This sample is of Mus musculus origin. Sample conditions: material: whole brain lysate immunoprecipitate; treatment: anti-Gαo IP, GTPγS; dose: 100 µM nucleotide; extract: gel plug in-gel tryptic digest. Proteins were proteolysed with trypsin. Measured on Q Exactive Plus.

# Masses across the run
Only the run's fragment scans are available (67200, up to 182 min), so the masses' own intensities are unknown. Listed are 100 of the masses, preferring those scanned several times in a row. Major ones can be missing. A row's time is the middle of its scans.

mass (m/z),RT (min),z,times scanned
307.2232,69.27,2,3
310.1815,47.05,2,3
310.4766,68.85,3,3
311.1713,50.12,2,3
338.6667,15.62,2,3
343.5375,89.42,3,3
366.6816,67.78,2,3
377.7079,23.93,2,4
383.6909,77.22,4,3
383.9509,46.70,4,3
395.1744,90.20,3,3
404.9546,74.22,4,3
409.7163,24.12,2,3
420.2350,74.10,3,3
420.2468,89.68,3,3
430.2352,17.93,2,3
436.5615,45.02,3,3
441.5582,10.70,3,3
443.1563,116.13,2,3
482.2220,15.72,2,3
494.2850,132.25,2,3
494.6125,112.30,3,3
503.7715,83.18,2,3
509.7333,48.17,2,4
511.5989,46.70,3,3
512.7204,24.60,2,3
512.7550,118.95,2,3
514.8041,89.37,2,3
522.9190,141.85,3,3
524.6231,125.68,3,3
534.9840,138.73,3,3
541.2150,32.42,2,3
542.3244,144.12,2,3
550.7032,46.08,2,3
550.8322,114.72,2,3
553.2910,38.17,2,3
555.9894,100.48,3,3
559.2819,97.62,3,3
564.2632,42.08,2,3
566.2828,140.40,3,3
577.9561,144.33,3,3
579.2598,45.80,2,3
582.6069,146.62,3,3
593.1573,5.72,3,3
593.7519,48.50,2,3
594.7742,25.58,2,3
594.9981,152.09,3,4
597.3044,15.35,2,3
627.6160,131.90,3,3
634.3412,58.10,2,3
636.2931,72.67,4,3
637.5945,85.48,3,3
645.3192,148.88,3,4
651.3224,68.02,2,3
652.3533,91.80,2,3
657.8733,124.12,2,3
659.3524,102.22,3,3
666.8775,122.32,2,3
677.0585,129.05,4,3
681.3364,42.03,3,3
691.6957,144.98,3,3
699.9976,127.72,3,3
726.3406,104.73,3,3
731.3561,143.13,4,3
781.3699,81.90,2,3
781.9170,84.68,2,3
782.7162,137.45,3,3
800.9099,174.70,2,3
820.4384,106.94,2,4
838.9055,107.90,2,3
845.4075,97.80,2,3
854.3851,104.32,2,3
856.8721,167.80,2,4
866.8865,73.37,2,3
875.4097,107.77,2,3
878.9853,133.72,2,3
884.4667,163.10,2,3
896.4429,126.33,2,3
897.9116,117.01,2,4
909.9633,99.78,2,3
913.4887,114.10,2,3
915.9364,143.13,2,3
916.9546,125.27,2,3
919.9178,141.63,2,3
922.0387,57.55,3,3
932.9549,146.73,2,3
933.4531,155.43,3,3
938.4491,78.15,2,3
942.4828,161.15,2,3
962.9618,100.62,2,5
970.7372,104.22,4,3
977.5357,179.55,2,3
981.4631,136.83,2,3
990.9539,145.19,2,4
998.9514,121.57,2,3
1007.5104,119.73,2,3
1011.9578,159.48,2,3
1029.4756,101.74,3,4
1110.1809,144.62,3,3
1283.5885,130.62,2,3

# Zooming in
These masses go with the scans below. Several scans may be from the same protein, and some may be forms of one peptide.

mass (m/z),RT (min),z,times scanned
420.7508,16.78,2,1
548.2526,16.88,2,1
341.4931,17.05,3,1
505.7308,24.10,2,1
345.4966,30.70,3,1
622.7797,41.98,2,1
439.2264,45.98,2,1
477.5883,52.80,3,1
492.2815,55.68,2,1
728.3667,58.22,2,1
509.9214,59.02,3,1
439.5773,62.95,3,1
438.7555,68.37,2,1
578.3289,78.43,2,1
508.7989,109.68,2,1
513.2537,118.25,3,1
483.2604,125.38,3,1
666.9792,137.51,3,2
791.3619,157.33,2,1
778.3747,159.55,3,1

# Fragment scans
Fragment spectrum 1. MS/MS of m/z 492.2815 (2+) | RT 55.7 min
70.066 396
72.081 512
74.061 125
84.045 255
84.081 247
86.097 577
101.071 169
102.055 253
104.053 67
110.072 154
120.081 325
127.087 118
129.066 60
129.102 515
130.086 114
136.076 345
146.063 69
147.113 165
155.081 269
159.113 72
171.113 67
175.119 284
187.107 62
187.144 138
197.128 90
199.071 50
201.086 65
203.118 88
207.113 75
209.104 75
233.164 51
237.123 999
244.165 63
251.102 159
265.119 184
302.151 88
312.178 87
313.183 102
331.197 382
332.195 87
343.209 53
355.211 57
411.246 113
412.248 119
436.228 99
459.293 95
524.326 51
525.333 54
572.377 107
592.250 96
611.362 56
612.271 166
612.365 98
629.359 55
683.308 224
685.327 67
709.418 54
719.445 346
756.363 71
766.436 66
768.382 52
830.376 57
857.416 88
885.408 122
Peak identities: y1 +K 147.113, y3 +PS 331.197, y4 +K 459.293, y5 +L 572.377, y6 +F 719.445, b2 +TY 265.119, y1-18 129.102, y1-17 130.086, y3-18 313.183, a1 74.061, a2 237.123, imm(P) 70.066, imm(K-17) 84.081, imm(L/I) 86.097, imm(F) 120.081, imm(Y) 136.076
Shortlist:
1. TYFLKPSK 99%
Source protein: Protein NipSnap homolog 3B (Nipsnap3b, Q9CQE1)

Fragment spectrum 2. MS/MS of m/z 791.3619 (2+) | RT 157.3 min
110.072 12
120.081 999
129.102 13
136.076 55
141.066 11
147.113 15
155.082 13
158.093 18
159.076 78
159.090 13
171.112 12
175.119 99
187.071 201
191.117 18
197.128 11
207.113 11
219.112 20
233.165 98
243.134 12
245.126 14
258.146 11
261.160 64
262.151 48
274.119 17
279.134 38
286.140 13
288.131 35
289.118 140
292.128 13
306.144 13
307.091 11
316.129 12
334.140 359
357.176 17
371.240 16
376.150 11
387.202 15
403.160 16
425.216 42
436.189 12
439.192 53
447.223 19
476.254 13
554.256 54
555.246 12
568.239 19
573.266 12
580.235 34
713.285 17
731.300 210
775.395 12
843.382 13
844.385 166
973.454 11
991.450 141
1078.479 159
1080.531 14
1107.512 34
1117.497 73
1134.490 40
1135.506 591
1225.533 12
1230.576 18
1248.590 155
Peak identities: no ion series assigned
Shortlist: no reliable match

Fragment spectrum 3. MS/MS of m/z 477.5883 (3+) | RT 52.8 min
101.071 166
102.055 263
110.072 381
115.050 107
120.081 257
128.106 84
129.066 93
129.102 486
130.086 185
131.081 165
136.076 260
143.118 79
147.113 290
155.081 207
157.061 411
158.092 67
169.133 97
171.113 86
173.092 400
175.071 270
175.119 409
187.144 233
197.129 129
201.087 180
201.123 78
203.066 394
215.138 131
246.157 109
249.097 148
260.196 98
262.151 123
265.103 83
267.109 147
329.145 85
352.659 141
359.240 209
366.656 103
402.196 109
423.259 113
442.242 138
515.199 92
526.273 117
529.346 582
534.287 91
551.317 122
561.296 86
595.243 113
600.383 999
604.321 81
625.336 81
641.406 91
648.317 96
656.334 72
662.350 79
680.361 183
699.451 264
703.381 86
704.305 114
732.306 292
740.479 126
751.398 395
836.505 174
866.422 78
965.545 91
Peak identities: y1 +R 175.119, y2 +A 246.157, y3 +L 359.240, y5 +GL 529.346, y6 +A 600.383, y7 +V 699.451, y8 +H 836.505, y9 +E 965.545, y12(2+) +EQH 680.361, b2 +AE 201.087, b3 +Q 329.145, b5 +HE 595.243, b6 +H 732.306, b6(2+) 366.656, y1-17 158.092, a2 173.092, a6 704.305, imm(Q) 101.071, imm(E) 102.055, imm(H) 110.072
Shortlist:
1. AEQHEHVAGLLAR 99%
Source protein: Death-associated protein kinase 1 (Dapk1, Q80YE7)

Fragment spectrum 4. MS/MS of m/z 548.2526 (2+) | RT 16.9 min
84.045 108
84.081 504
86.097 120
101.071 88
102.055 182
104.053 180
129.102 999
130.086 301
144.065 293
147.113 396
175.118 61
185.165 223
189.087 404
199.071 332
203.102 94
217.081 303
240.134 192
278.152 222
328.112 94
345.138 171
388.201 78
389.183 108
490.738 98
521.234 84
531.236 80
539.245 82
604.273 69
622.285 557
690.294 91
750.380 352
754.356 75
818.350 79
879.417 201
Peak identities: y1 +K 147.113, y2 +M 278.152, y4 +DQ 521.234, y5 +T 622.285, y6 +K 750.380, y7 +E 879.417, y8(2+) +T 490.738, b2 +DT 217.081, b6 690.294, b7 +Q 818.350, y1-18 129.102, y1-17 130.086, y3-18 388.201, y3-17 389.183, y5-18 604.273, b2-18 199.071, b3-18 328.112, a2 189.087, precursor-18(2+) 539.245, int(TDQ) 345.138, imm(E-18) 84.045, imm(K-17) 84.081, imm(Q) 101.071, imm(E) 102.055, imm(M) 104.053
Shortlist:
1. DTEKTDQMK 99%
Source protein: Protein flightless-1 homolog (Flii, Q9JJ28)

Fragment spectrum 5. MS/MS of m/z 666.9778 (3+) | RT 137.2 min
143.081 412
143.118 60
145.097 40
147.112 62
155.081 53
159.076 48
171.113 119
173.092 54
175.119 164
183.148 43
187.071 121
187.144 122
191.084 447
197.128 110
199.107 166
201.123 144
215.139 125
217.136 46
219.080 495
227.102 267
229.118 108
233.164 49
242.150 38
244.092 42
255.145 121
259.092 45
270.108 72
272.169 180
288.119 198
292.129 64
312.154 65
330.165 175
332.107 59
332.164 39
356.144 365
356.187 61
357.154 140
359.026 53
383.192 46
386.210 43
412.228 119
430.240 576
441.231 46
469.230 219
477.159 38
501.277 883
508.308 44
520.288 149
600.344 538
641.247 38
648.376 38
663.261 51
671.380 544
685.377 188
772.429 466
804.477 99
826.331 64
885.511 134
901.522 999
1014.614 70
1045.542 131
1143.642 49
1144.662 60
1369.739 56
Peak identities: y1 +R 175.119, y2 +P 272.169, y4 +GT 430.240, y5 +A 501.277, y6 +V 600.344, y7 +A 671.380, y8 +T 772.429, y9 +L 885.511, y10 +C[Carbamidomethyl] 1045.542, b2 +SM 219.080, b3 +I 332.164, b6 +DDT 663.261, b7 +Y 826.331, y2-17 255.145, y3-17 356.187, y4-18 412.228, a2 191.084, int(AV-28) 143.118, int(TA-28) 145.097, int(TA-18) 155.081, int(GT) 159.076, int(AV) 171.113, int(TA) 173.092, int(LT-28) 187.144, int(LT-18) 197.128, int(TP) 199.107, int(ID-28) 201.123, int(LT) 215.139, int(ID) 229.118, int(AVA) 242.150, int(YQ) 292.129, int(DDT) 332.107
Shortlist:
1. SMIDDTYQC[Carbamidomethyl]LTAVAGTPR 99%
Source protein: Neurochondrin (Ncdn, Q9Z0E0)
Probably mixed in: ADTLDLPEELPGVKPFTR [z=3] - b2 187.071, b3 288.119, y4 520.288, y8 901.522, y10 1143.642, y12 1369.739

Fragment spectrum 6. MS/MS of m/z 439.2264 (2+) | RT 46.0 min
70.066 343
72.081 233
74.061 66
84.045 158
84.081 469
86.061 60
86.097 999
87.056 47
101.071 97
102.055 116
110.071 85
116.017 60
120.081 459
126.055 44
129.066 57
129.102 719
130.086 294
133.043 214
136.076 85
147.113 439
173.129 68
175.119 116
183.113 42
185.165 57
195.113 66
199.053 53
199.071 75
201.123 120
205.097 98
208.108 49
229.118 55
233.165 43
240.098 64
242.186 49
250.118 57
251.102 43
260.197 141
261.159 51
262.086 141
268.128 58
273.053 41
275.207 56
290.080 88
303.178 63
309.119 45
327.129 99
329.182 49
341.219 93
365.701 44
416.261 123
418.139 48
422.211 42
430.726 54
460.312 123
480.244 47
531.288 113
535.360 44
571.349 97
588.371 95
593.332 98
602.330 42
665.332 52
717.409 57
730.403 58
Peak identities: y1 +K 147.113, y2 +L 260.197, y4 +SL 460.312, y5 +Q 588.371, y6 +E 717.409, b2 +C[Carbamidomethyl]E 290.080, b3 +Q 418.139, y1-18 129.102, y1-17 130.086, y2-18 242.186, y5-17 571.349, a1 133.043, a2 262.086, int(QSL) 329.182, imm(E-18) 84.045, imm(K-17) 84.081, imm(L/I) 86.097, imm(Q) 101.071, imm(E) 102.055
Shortlist:
1. C[Carbamidomethyl]EQSLLK 98%
Source protein: Neurochondrin (Ncdn, Q9Z0E0)

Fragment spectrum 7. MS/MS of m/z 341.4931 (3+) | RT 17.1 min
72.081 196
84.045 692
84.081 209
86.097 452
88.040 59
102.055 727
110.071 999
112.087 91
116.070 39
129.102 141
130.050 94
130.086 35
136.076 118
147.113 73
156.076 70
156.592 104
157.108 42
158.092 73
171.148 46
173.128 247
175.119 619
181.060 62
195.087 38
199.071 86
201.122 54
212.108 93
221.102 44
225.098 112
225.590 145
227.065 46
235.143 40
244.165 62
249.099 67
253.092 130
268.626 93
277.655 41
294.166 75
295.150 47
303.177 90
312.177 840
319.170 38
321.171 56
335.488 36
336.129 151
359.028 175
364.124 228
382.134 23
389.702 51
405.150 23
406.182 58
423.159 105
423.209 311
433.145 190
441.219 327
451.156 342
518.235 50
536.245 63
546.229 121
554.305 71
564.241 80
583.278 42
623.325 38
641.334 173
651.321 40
Peak identities: y1 +R 175.119, y2 +H 312.177, y2(2+) 156.592, y3 +E 441.219, y4 +L 554.305, y4(2+) 277.655, y5 +S 641.334, y5(2+) 321.171, y6(2+) +H 389.702, b3 +EDH 382.134, y1-18 157.108, y1-17 158.092, y2-18 294.166, y2-17 295.150, y3-18 423.209, y3-18(2+) 212.108, y5-18 623.325, b2-18 227.065, b3-18 364.124, b4-18 451.156, b5-18 564.241, a1 102.055, precursor-18(3+) 335.488, int(SL-28) 173.128, int(SL) 201.122, int(HS) 225.098, int(DH) 253.092, imm(E-18) 84.045, imm(L/I) 86.097, imm(D) 88.040, imm(H) 110.071, imm(R-17) 112.087
Shortlist:
1. EDHSLEHR 99%
Source protein: Gamma-aminobutyric acid receptor-associated protein-like 2 (Gabarapl2, P60521)

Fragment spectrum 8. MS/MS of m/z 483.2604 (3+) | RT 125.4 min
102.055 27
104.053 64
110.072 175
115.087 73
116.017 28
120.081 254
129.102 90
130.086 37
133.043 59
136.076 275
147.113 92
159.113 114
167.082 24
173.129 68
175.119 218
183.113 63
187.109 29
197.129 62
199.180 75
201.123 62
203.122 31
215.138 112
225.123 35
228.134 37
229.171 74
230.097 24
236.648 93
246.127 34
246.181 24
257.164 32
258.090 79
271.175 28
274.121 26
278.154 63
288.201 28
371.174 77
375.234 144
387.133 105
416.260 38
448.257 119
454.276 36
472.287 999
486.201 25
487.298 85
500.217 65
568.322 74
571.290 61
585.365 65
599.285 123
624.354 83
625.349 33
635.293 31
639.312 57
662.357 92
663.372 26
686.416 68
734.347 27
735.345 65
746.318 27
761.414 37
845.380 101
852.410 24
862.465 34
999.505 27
Peak identities: y1 +R 175.119, y2 +L 288.201, y3 +S 375.234, y4 +P 472.287, y4(2+) 236.648, y5 +L 585.365, y6 +T 686.416, b2 +VP 197.129, b4 +EC[Carbamidomethyl] 486.201, b5 +L 599.285, y2-17 271.175, y4-18 454.276, y4-17(2+) 228.134, b7-18 845.380, a5 571.290, int(SL-28) 173.129, int(SL-18) 183.113, int(SL) 201.123, int(TL) 215.138, int(C[Carbamidomethyl]L-28) 246.127, int(C[Carbamidomethyl]L) 274.121, int(PEC[Carbamidomethyl]) 387.133, int(PEC[Carbamidomethyl]L) 500.217, imm(E) 102.055, imm(C(cam)) 133.043, imm(Y) 136.076
Shortlist:
1. VPEC[Carbamidomethyl]LYTLPSLR 99%
Source protein: Protein flightless-1 homolog (Flii, Q9JJ28)
Probably mixed in: ELISAPC[Carbamidomethyl]LISVVQHTHHAIQR [z=5] - y3 416.260, y4 487.298, y5 624.354, y6 761.414, y7 862.465

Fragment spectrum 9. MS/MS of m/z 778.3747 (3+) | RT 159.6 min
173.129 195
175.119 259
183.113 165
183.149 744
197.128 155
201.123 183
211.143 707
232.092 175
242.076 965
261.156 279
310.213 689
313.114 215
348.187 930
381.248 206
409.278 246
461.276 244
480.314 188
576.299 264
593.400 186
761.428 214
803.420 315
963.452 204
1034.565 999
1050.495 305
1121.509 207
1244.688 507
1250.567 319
Peak identities: y2 +NK 261.156, y3 +S 348.187, y4 +I 461.276, y5 +D 576.299, y7 +NL 803.420, y8 +C[Carbamidomethyl] 963.452, y9 +S 1050.495, y10 +A 1121.509, y11 +E 1250.567, b3-18 242.076, b4-18 313.114, a3 232.092, int(IS-28) 173.129, int(IS-18) 183.113, int(PI-28) 183.149, int(IS) 201.123, int(PI) 211.143, int(PIV) 310.213, int(APIV) 381.248, int(PIVV) 409.278, int(PIVVAL) 593.400
Shortlist:
1. DGSAPIVVALC[Carbamidomethyl]EASC[Carbamidomethyl]NLDISNK 90%
Source protein: Death-associated protein kinase 1 (Dapk1, Q80YE7)

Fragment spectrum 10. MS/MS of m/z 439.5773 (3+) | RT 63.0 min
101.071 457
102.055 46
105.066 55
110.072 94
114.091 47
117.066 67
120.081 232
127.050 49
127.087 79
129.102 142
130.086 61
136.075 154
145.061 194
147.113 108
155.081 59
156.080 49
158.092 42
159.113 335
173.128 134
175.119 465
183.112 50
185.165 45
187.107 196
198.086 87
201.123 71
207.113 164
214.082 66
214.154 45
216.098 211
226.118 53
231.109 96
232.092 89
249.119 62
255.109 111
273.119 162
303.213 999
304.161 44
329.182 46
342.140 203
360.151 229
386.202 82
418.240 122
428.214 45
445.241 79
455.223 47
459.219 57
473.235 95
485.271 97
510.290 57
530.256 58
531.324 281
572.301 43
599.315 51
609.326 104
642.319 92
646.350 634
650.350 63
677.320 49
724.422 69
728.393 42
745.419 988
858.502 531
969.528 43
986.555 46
Peak identities: y1 +R 175.119, y2 +K 303.213, y3 +D 418.240, y4 +I 531.324, y5 +D 646.350, y6 +V 745.419, y7 +I 858.502, y8 +Q 986.555, y11(2+) +SGS 609.326, b2 +VS 187.107, b5 +GSQ 459.219, b6 +I 572.301, y1-17 158.092, y6-17 728.393, y8-17 969.528, y8-17(2+) 485.271, b3-18 226.118, a2 159.113, int(SG-28) 117.066, int(SG-18) 127.050, int(SG) 145.061, int(SQ-18) 198.086, int(SGS-18) 214.082, int(SQ) 216.098, int(SGS) 232.092, int(GSQ-18) 255.109, int(GSQ) 273.119, int(SQI) 329.182, int(SGSQ) 360.151, int(GSQI) 386.202, imm(Q) 101.071
Shortlist:
1. VSGSQIVDIDKR 99%
Source protein: Gamma-aminobutyric acid receptor-associated protein-like 2 (Gabarapl2, P60521)

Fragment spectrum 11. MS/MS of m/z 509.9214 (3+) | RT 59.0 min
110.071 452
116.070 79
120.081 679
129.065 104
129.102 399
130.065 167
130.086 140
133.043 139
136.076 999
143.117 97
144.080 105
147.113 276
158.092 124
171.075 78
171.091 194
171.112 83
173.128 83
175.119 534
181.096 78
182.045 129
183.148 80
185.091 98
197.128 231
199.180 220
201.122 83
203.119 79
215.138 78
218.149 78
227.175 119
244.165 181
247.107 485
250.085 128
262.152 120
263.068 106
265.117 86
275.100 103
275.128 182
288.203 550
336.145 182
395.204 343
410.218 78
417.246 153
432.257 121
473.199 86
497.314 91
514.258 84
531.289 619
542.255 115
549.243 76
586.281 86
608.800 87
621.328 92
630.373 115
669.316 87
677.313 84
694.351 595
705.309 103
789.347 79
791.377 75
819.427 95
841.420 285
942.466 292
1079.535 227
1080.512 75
Peak identities: y1 +R 175.119, y2 +L 288.203, y3 +E 417.246, y4 +N 531.289, y5 +Y 694.351, y6 +F 841.420, y1-17 158.092, y4-17 514.258, imm(H) 110.071, imm(F) 120.081, imm(Y) 136.076
Shortlist:
1. [Delta:H(2)C(2)]-IWHHSFYNELR 75%
2. none of these 25%
Source protein: Actin, aortic smooth muscle (Acta2, P62737) (or a close relative), if the peptide is right

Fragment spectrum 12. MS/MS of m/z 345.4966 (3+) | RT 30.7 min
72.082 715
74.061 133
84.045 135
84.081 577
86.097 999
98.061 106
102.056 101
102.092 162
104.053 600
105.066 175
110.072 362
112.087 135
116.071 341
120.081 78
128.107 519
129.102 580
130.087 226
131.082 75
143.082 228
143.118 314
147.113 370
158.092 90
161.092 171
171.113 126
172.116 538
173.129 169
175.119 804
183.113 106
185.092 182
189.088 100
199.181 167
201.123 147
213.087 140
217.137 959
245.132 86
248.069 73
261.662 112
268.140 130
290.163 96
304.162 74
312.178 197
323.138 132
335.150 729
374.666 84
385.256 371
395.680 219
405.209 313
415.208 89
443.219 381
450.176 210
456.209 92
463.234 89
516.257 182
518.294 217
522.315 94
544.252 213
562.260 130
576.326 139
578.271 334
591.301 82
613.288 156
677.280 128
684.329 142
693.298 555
Peak identities: y1 +R 175.119, y2 +C[Carbamidomethyl] 335.150, y3 +D 450.176, y4 +K 578.271, y5 +D 693.298, y6(2+) +P 395.680, b2 +ML 245.132, y1-17 158.092, y7-18(2+) 443.219, a2 217.137, int(PDKD) 456.209, imm(K-17) 84.081, imm(L/I) 86.097, imm(M) 104.053, imm(R-17) 112.087
Shortlist:
1. MLPDKDC[Carbamidomethyl]R 99%
Source protein: Cofilin-1 (Cfl1, P18760)

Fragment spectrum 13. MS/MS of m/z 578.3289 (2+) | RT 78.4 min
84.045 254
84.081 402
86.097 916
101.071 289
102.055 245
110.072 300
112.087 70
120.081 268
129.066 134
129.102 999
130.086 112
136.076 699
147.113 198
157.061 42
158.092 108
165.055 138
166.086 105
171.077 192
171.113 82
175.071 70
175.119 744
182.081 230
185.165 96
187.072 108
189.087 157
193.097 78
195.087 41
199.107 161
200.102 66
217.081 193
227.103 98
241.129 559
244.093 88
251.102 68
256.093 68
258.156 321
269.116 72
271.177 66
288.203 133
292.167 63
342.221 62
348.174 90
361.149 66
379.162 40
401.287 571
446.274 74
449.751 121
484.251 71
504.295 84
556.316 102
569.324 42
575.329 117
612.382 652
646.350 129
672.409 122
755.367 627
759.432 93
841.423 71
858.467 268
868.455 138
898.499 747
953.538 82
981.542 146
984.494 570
Peak identities: y1 +R 175.119, y2 +L 288.203, y3 +L 401.287, y6 +VGD 672.409, y8 +PE 898.499, y8(2+) 449.751, b2 +TR 258.156, b4 +PE 484.251, b5(2+) +V 292.167, b7 +GD 755.367, b8 +L 868.455, b9 +L 981.542, y1-17 158.092, y2-17 271.177, y5-17 556.316, b2-17 241.129, a9 953.538, precursor-18(2+) 569.324, imm(E-18) 84.045, imm(L/I) 86.097, imm(E) 102.055, imm(R-17) 112.087
Shortlist:
1. TRPEVGDLLR 99%
Source protein: Chaperone Ric-8A (Ric8a, Q3TIR3)

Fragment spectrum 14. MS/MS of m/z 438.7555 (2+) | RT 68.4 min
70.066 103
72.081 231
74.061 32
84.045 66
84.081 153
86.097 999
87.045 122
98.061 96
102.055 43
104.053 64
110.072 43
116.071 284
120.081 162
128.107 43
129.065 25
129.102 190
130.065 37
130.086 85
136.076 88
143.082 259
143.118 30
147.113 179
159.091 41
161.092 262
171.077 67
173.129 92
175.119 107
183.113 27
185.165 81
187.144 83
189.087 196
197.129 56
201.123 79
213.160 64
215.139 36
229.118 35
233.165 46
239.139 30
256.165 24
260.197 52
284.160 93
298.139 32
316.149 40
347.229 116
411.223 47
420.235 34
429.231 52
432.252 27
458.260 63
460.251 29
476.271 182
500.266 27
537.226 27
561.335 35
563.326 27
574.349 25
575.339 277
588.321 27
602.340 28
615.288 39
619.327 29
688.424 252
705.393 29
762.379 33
Peak identities: y1 +K 147.113, y2 +L 260.197, y3 +S 347.229, y4 +E 476.271, y5 +V 575.339, y6 +L 688.424, b2 +ST 189.087, y1-18 129.102, y1-17 130.086, y4-18 458.260, b2-18 171.077, b3-18 284.160, a2 161.092, int(SL-28) 173.129, int(SL-18) 183.113, int(LV-28) 185.165, int(TL-28) 187.144, int(TL-18) 197.129, int(SL) 201.123, int(LV) 213.160, int(TL) 215.139, int(VE) 229.118, int(VES-18) 298.139, int(VES) 316.149, int(LVES) 429.231, imm(V) 72.081, imm(T) 74.061, imm(E-18) 84.045, imm(K-17) 84.081, imm(L/I) 86.097, imm(E) 102.055
Shortlist:
1. STLVESLK 99%
Source protein: Death-associated protein kinase 1 (Dapk1, Q80YE7)

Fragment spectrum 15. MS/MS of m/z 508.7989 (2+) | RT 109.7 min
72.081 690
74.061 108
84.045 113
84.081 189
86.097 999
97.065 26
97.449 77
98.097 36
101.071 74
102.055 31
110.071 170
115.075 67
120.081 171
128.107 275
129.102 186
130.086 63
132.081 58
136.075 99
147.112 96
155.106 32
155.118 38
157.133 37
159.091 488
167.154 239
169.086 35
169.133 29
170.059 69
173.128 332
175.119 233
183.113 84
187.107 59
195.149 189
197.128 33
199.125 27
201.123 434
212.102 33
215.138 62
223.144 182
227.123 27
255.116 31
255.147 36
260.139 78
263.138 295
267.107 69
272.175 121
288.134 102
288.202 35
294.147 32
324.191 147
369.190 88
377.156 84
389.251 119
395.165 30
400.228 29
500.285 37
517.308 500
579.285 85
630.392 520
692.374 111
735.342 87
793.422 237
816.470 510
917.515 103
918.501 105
Peak identities: y1 +R 175.119, y2 +I 288.202, y3 +T 389.251, y4 +Q 517.308, y5 +L 630.392, y6 +W 816.470, y7 +T 917.515, b2 +VT 201.123, b4 +WL 500.285, y6-17(2+) 400.228, b2-18 183.113, b3-18 369.190, a2 173.128, int(TI-18) 197.128, int(TI) 215.138, int(TW-28) 260.139, int(TW) 288.134, imm(V) 72.081, imm(T) 74.061, imm(Q-17) 84.045, imm(L/I) 86.097, imm(Q) 101.071, imm(W) 159.091
Shortlist:
1. VTWLQTIR 99%
Source protein: Chaperone Ric-8A (Ric8a, Q3TIR3)

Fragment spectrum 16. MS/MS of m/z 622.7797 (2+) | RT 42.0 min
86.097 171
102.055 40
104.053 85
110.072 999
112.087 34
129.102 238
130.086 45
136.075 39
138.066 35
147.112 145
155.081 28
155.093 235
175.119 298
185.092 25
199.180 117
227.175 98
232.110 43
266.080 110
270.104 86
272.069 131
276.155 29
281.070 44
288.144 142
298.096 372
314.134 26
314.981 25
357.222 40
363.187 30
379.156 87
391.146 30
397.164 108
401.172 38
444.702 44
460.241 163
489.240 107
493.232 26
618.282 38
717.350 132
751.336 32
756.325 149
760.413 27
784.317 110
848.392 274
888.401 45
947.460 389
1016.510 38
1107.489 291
Peak identities: y1 +R 175.119, y5 489.240, y6 +E 618.282, y7 +V 717.350, y8 +M 848.392, y9 +V 947.460, y10 +C[Carbamidomethyl] 1107.489, b2 +HC[Carbamidomethyl] 298.096, b3 +V 397.164, b3-18 379.156, a2 270.104, int(C[Carbamidomethyl]VM) 391.146, imm(E) 102.055, imm(M) 104.053, imm(H) 110.072, imm(R-17) 112.087
Shortlist:
1. HC[Carbamidomethyl]VMVEAAGDR 99%
Source protein: Chaperone Ric-8A (Ric8a, Q3TIR3)

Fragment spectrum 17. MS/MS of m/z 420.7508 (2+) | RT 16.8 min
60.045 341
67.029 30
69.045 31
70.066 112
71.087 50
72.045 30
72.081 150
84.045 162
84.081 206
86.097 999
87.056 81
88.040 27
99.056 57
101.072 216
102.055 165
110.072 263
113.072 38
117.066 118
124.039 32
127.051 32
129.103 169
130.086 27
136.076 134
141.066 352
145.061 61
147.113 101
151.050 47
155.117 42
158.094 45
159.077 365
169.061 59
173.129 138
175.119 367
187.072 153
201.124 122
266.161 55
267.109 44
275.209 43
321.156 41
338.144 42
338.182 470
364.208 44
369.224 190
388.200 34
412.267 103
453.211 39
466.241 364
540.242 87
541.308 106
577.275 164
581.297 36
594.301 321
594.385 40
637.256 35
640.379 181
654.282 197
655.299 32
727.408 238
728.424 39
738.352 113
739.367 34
Peak identities: y1 +K 147.113, y2 +K 275.209, y3 +H 412.267, y4 +E 541.308, y5 +V 640.379, y6 +S 727.408, y6(2+) 364.208, b2 +LS 201.124, y1-18 129.103, y1-17 130.086, a2 173.129, int(SVEH) 453.211, imm(S) 60.045, imm(V) 72.081, imm(E-18) 84.045, imm(K-17) 84.081, imm(L/I) 86.097, imm(E) 102.055, imm(H) 110.072
Shortlist:
1. LSVEHKK 99%
Source protein: Protein flightless-1 homolog (Flii, Q9JJ28)

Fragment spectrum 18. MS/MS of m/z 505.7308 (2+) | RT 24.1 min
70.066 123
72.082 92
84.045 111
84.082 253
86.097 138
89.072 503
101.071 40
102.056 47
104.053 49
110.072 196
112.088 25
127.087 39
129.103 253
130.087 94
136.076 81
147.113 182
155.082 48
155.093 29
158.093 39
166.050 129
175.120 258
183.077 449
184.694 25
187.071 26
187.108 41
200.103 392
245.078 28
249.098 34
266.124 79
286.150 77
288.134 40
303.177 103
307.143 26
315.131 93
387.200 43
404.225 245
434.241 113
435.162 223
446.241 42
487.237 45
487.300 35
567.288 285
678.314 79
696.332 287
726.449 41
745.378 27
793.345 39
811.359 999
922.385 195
Peak identities: y1 +R 175.120, y2 +Q 303.177, y3 +T 404.225, y4 +Y 567.288, y5 +E 696.332, y6 +D 811.359, b2 +AQ 200.103, b3 +D 315.131, y1-17 158.093, y2-17 286.150, y3-17 387.200, y5-18 678.314, y6-18 793.345, y7-17 922.385, b2-17 183.077, int(DE) 245.078, imm(E-18) 84.045, imm(Q) 101.071, imm(E) 102.056, imm(R-17) 112.088, imm(Y) 136.076
Shortlist:
1. AQDEYTQR 99%
Source protein: Synaptic vesicle glycoprotein 2C (Sv2c, Q69ZS6)

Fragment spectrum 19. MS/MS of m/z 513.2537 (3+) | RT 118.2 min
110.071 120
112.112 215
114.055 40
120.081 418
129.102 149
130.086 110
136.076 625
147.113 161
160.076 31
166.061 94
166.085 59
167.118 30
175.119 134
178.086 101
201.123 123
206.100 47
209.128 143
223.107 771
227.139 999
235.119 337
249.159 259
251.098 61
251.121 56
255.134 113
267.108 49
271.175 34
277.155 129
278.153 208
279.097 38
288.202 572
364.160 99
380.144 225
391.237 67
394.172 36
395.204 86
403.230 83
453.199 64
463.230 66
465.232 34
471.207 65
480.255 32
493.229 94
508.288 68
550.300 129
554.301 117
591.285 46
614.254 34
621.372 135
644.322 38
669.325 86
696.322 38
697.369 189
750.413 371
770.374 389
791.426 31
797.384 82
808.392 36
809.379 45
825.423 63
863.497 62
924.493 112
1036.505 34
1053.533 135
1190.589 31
Peak identities: y1 +R 175.119, y2 +L 288.202, y3 +D 403.230, y4 +F 550.300, y5 +F 697.369, y6 +Q 825.423, y7 +V 924.493, y8 +E 1053.533, y9 +H 1190.589, y10(2+) +P 644.322, b5 614.254, y2-17 271.175, y6-17 808.392, y8-17 1036.505, a2 223.107, int(PHE) 364.160, int(PHEV) 463.230, int(PHEVQ) 591.285, imm(H) 110.071, imm(F) 120.081, imm(Y) 136.076
Shortlist:
1. SYPHEVQFFDLR 99%
Source protein: Chaperone Ric-8A (Ric8a, Q3TIR3)

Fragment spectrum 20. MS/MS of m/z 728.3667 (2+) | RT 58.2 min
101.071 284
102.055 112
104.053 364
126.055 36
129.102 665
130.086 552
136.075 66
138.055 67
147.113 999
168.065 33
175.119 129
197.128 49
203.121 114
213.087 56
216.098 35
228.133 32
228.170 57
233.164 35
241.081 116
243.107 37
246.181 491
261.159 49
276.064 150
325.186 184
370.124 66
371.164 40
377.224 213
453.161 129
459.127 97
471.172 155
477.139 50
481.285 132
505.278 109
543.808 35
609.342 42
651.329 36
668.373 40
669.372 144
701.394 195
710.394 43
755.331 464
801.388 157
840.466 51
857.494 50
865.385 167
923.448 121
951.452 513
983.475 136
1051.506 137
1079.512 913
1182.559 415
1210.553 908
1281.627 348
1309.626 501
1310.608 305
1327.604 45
Peak identities: y1 +K 147.113, y2 +V 246.181, y3 +M 377.224, y4 +Q 505.278, y6 +PV 701.394, y7 +R 857.494, y9(2+) +TQ 543.808, b2 +[Gln->pyro-Glu]-QE 241.081, b3 +E 370.124, b4 +T 471.172, b6 +QR 755.331, b8 +PV 951.452, b9 +Q 1079.512, b10 +M 1210.553, b11 +V 1309.626, y1-18 129.102, y1-17 130.086, y2-18 228.170, b4-18 453.161, a2 213.087, a10 1182.559, a11 1281.627, int(PV) 197.128, int(VQ) 228.133, int(PVQ) 325.186, int(QRPV) 481.285, imm(Q) 101.071, imm(E) 102.055, imm(M) 104.053
Shortlist:
1. [Gln->pyro-Glu]-QEETQRPVQMVK 99%
Source protein: EH domain-containing protein 3 (Ehd3, Q9QXY6)

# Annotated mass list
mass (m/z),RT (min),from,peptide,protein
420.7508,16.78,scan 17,LSVEHKK,Flii
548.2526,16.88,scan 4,DTEKTDQMK,Flii
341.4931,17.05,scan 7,EDHSLEHR,Gabarapl2
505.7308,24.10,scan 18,AQDEYTQR,Sv2c
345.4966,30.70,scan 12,MLPDKDC[Carbamidomethyl]R,Cfl1
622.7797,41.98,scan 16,HC[Carbamidomethyl]VMVEAAGDR,Ric8a
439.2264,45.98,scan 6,C[Carbamidomethyl]EQSLLK,Ncdn
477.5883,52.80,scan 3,AEQHEHVAGLLAR,Dapk1
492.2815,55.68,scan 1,TYFLKPSK,Nipsnap3b
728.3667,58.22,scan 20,[Gln->pyro-Glu]-QEETQRPVQMVK,Ehd3
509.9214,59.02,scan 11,[Delta:H(2)C(2)]-IWHHSFYNELR (uncertain),"Acta2 (or a close relative), if the peptide is right"
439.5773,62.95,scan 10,VSGSQIVDIDKR,Gabarapl2
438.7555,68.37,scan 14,STLVESLK,Dapk1
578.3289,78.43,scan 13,TRPEVGDLLR,Ric8a
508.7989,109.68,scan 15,VTWLQTIR,Ric8a
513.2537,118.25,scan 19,SYPHEVQFFDLR,Ric8a
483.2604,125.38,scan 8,VPEC[Carbamidomethyl]LYTLPSLR,Flii
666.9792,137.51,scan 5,SMIDDTYQC[Carbamidomethyl]LTAVAGTPR,Ncdn
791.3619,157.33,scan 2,unassigned,-
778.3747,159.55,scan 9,DGSAPIVVALC[Carbamidomethyl]EASC[Carbamidomethyl]NLDISNK,Dapk1

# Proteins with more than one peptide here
- Scans 3, 9 and 14: 3 peptides of Death-associated protein kinase 1 (Dapk1, Q80YE7). These scans cover residues 587-608, 652-664 and 701-708 of its 1442 residues.
- Scans 4, 8 and 17: 3 peptides of Protein flightless-1 homolog (Flii, Q9JJ28). These scans cover residues 238-249, 747-753 and 866-874 of its 1271 residues.
- Scans 5 and 6: 2 peptides of Neurochondrin (Ncdn, Q9Z0E0). These scans cover residues 150-167 and 351-357 of its 729 residues.
- Scans 7 and 10: 2 peptides of Gamma-aminobutyric acid receptor-associated protein-like 2 (Gabarapl2, P60521). These scans cover residues 7-14 and 36-47 of its 117 residues.
- Scans 13, 15, 16 and 19: 4 peptides of Chaperone Ric-8A (Ric8a, Q3TIR3). These scans cover residues 64-71, 155-166, 256-266 and 364-373 of its 530 residues.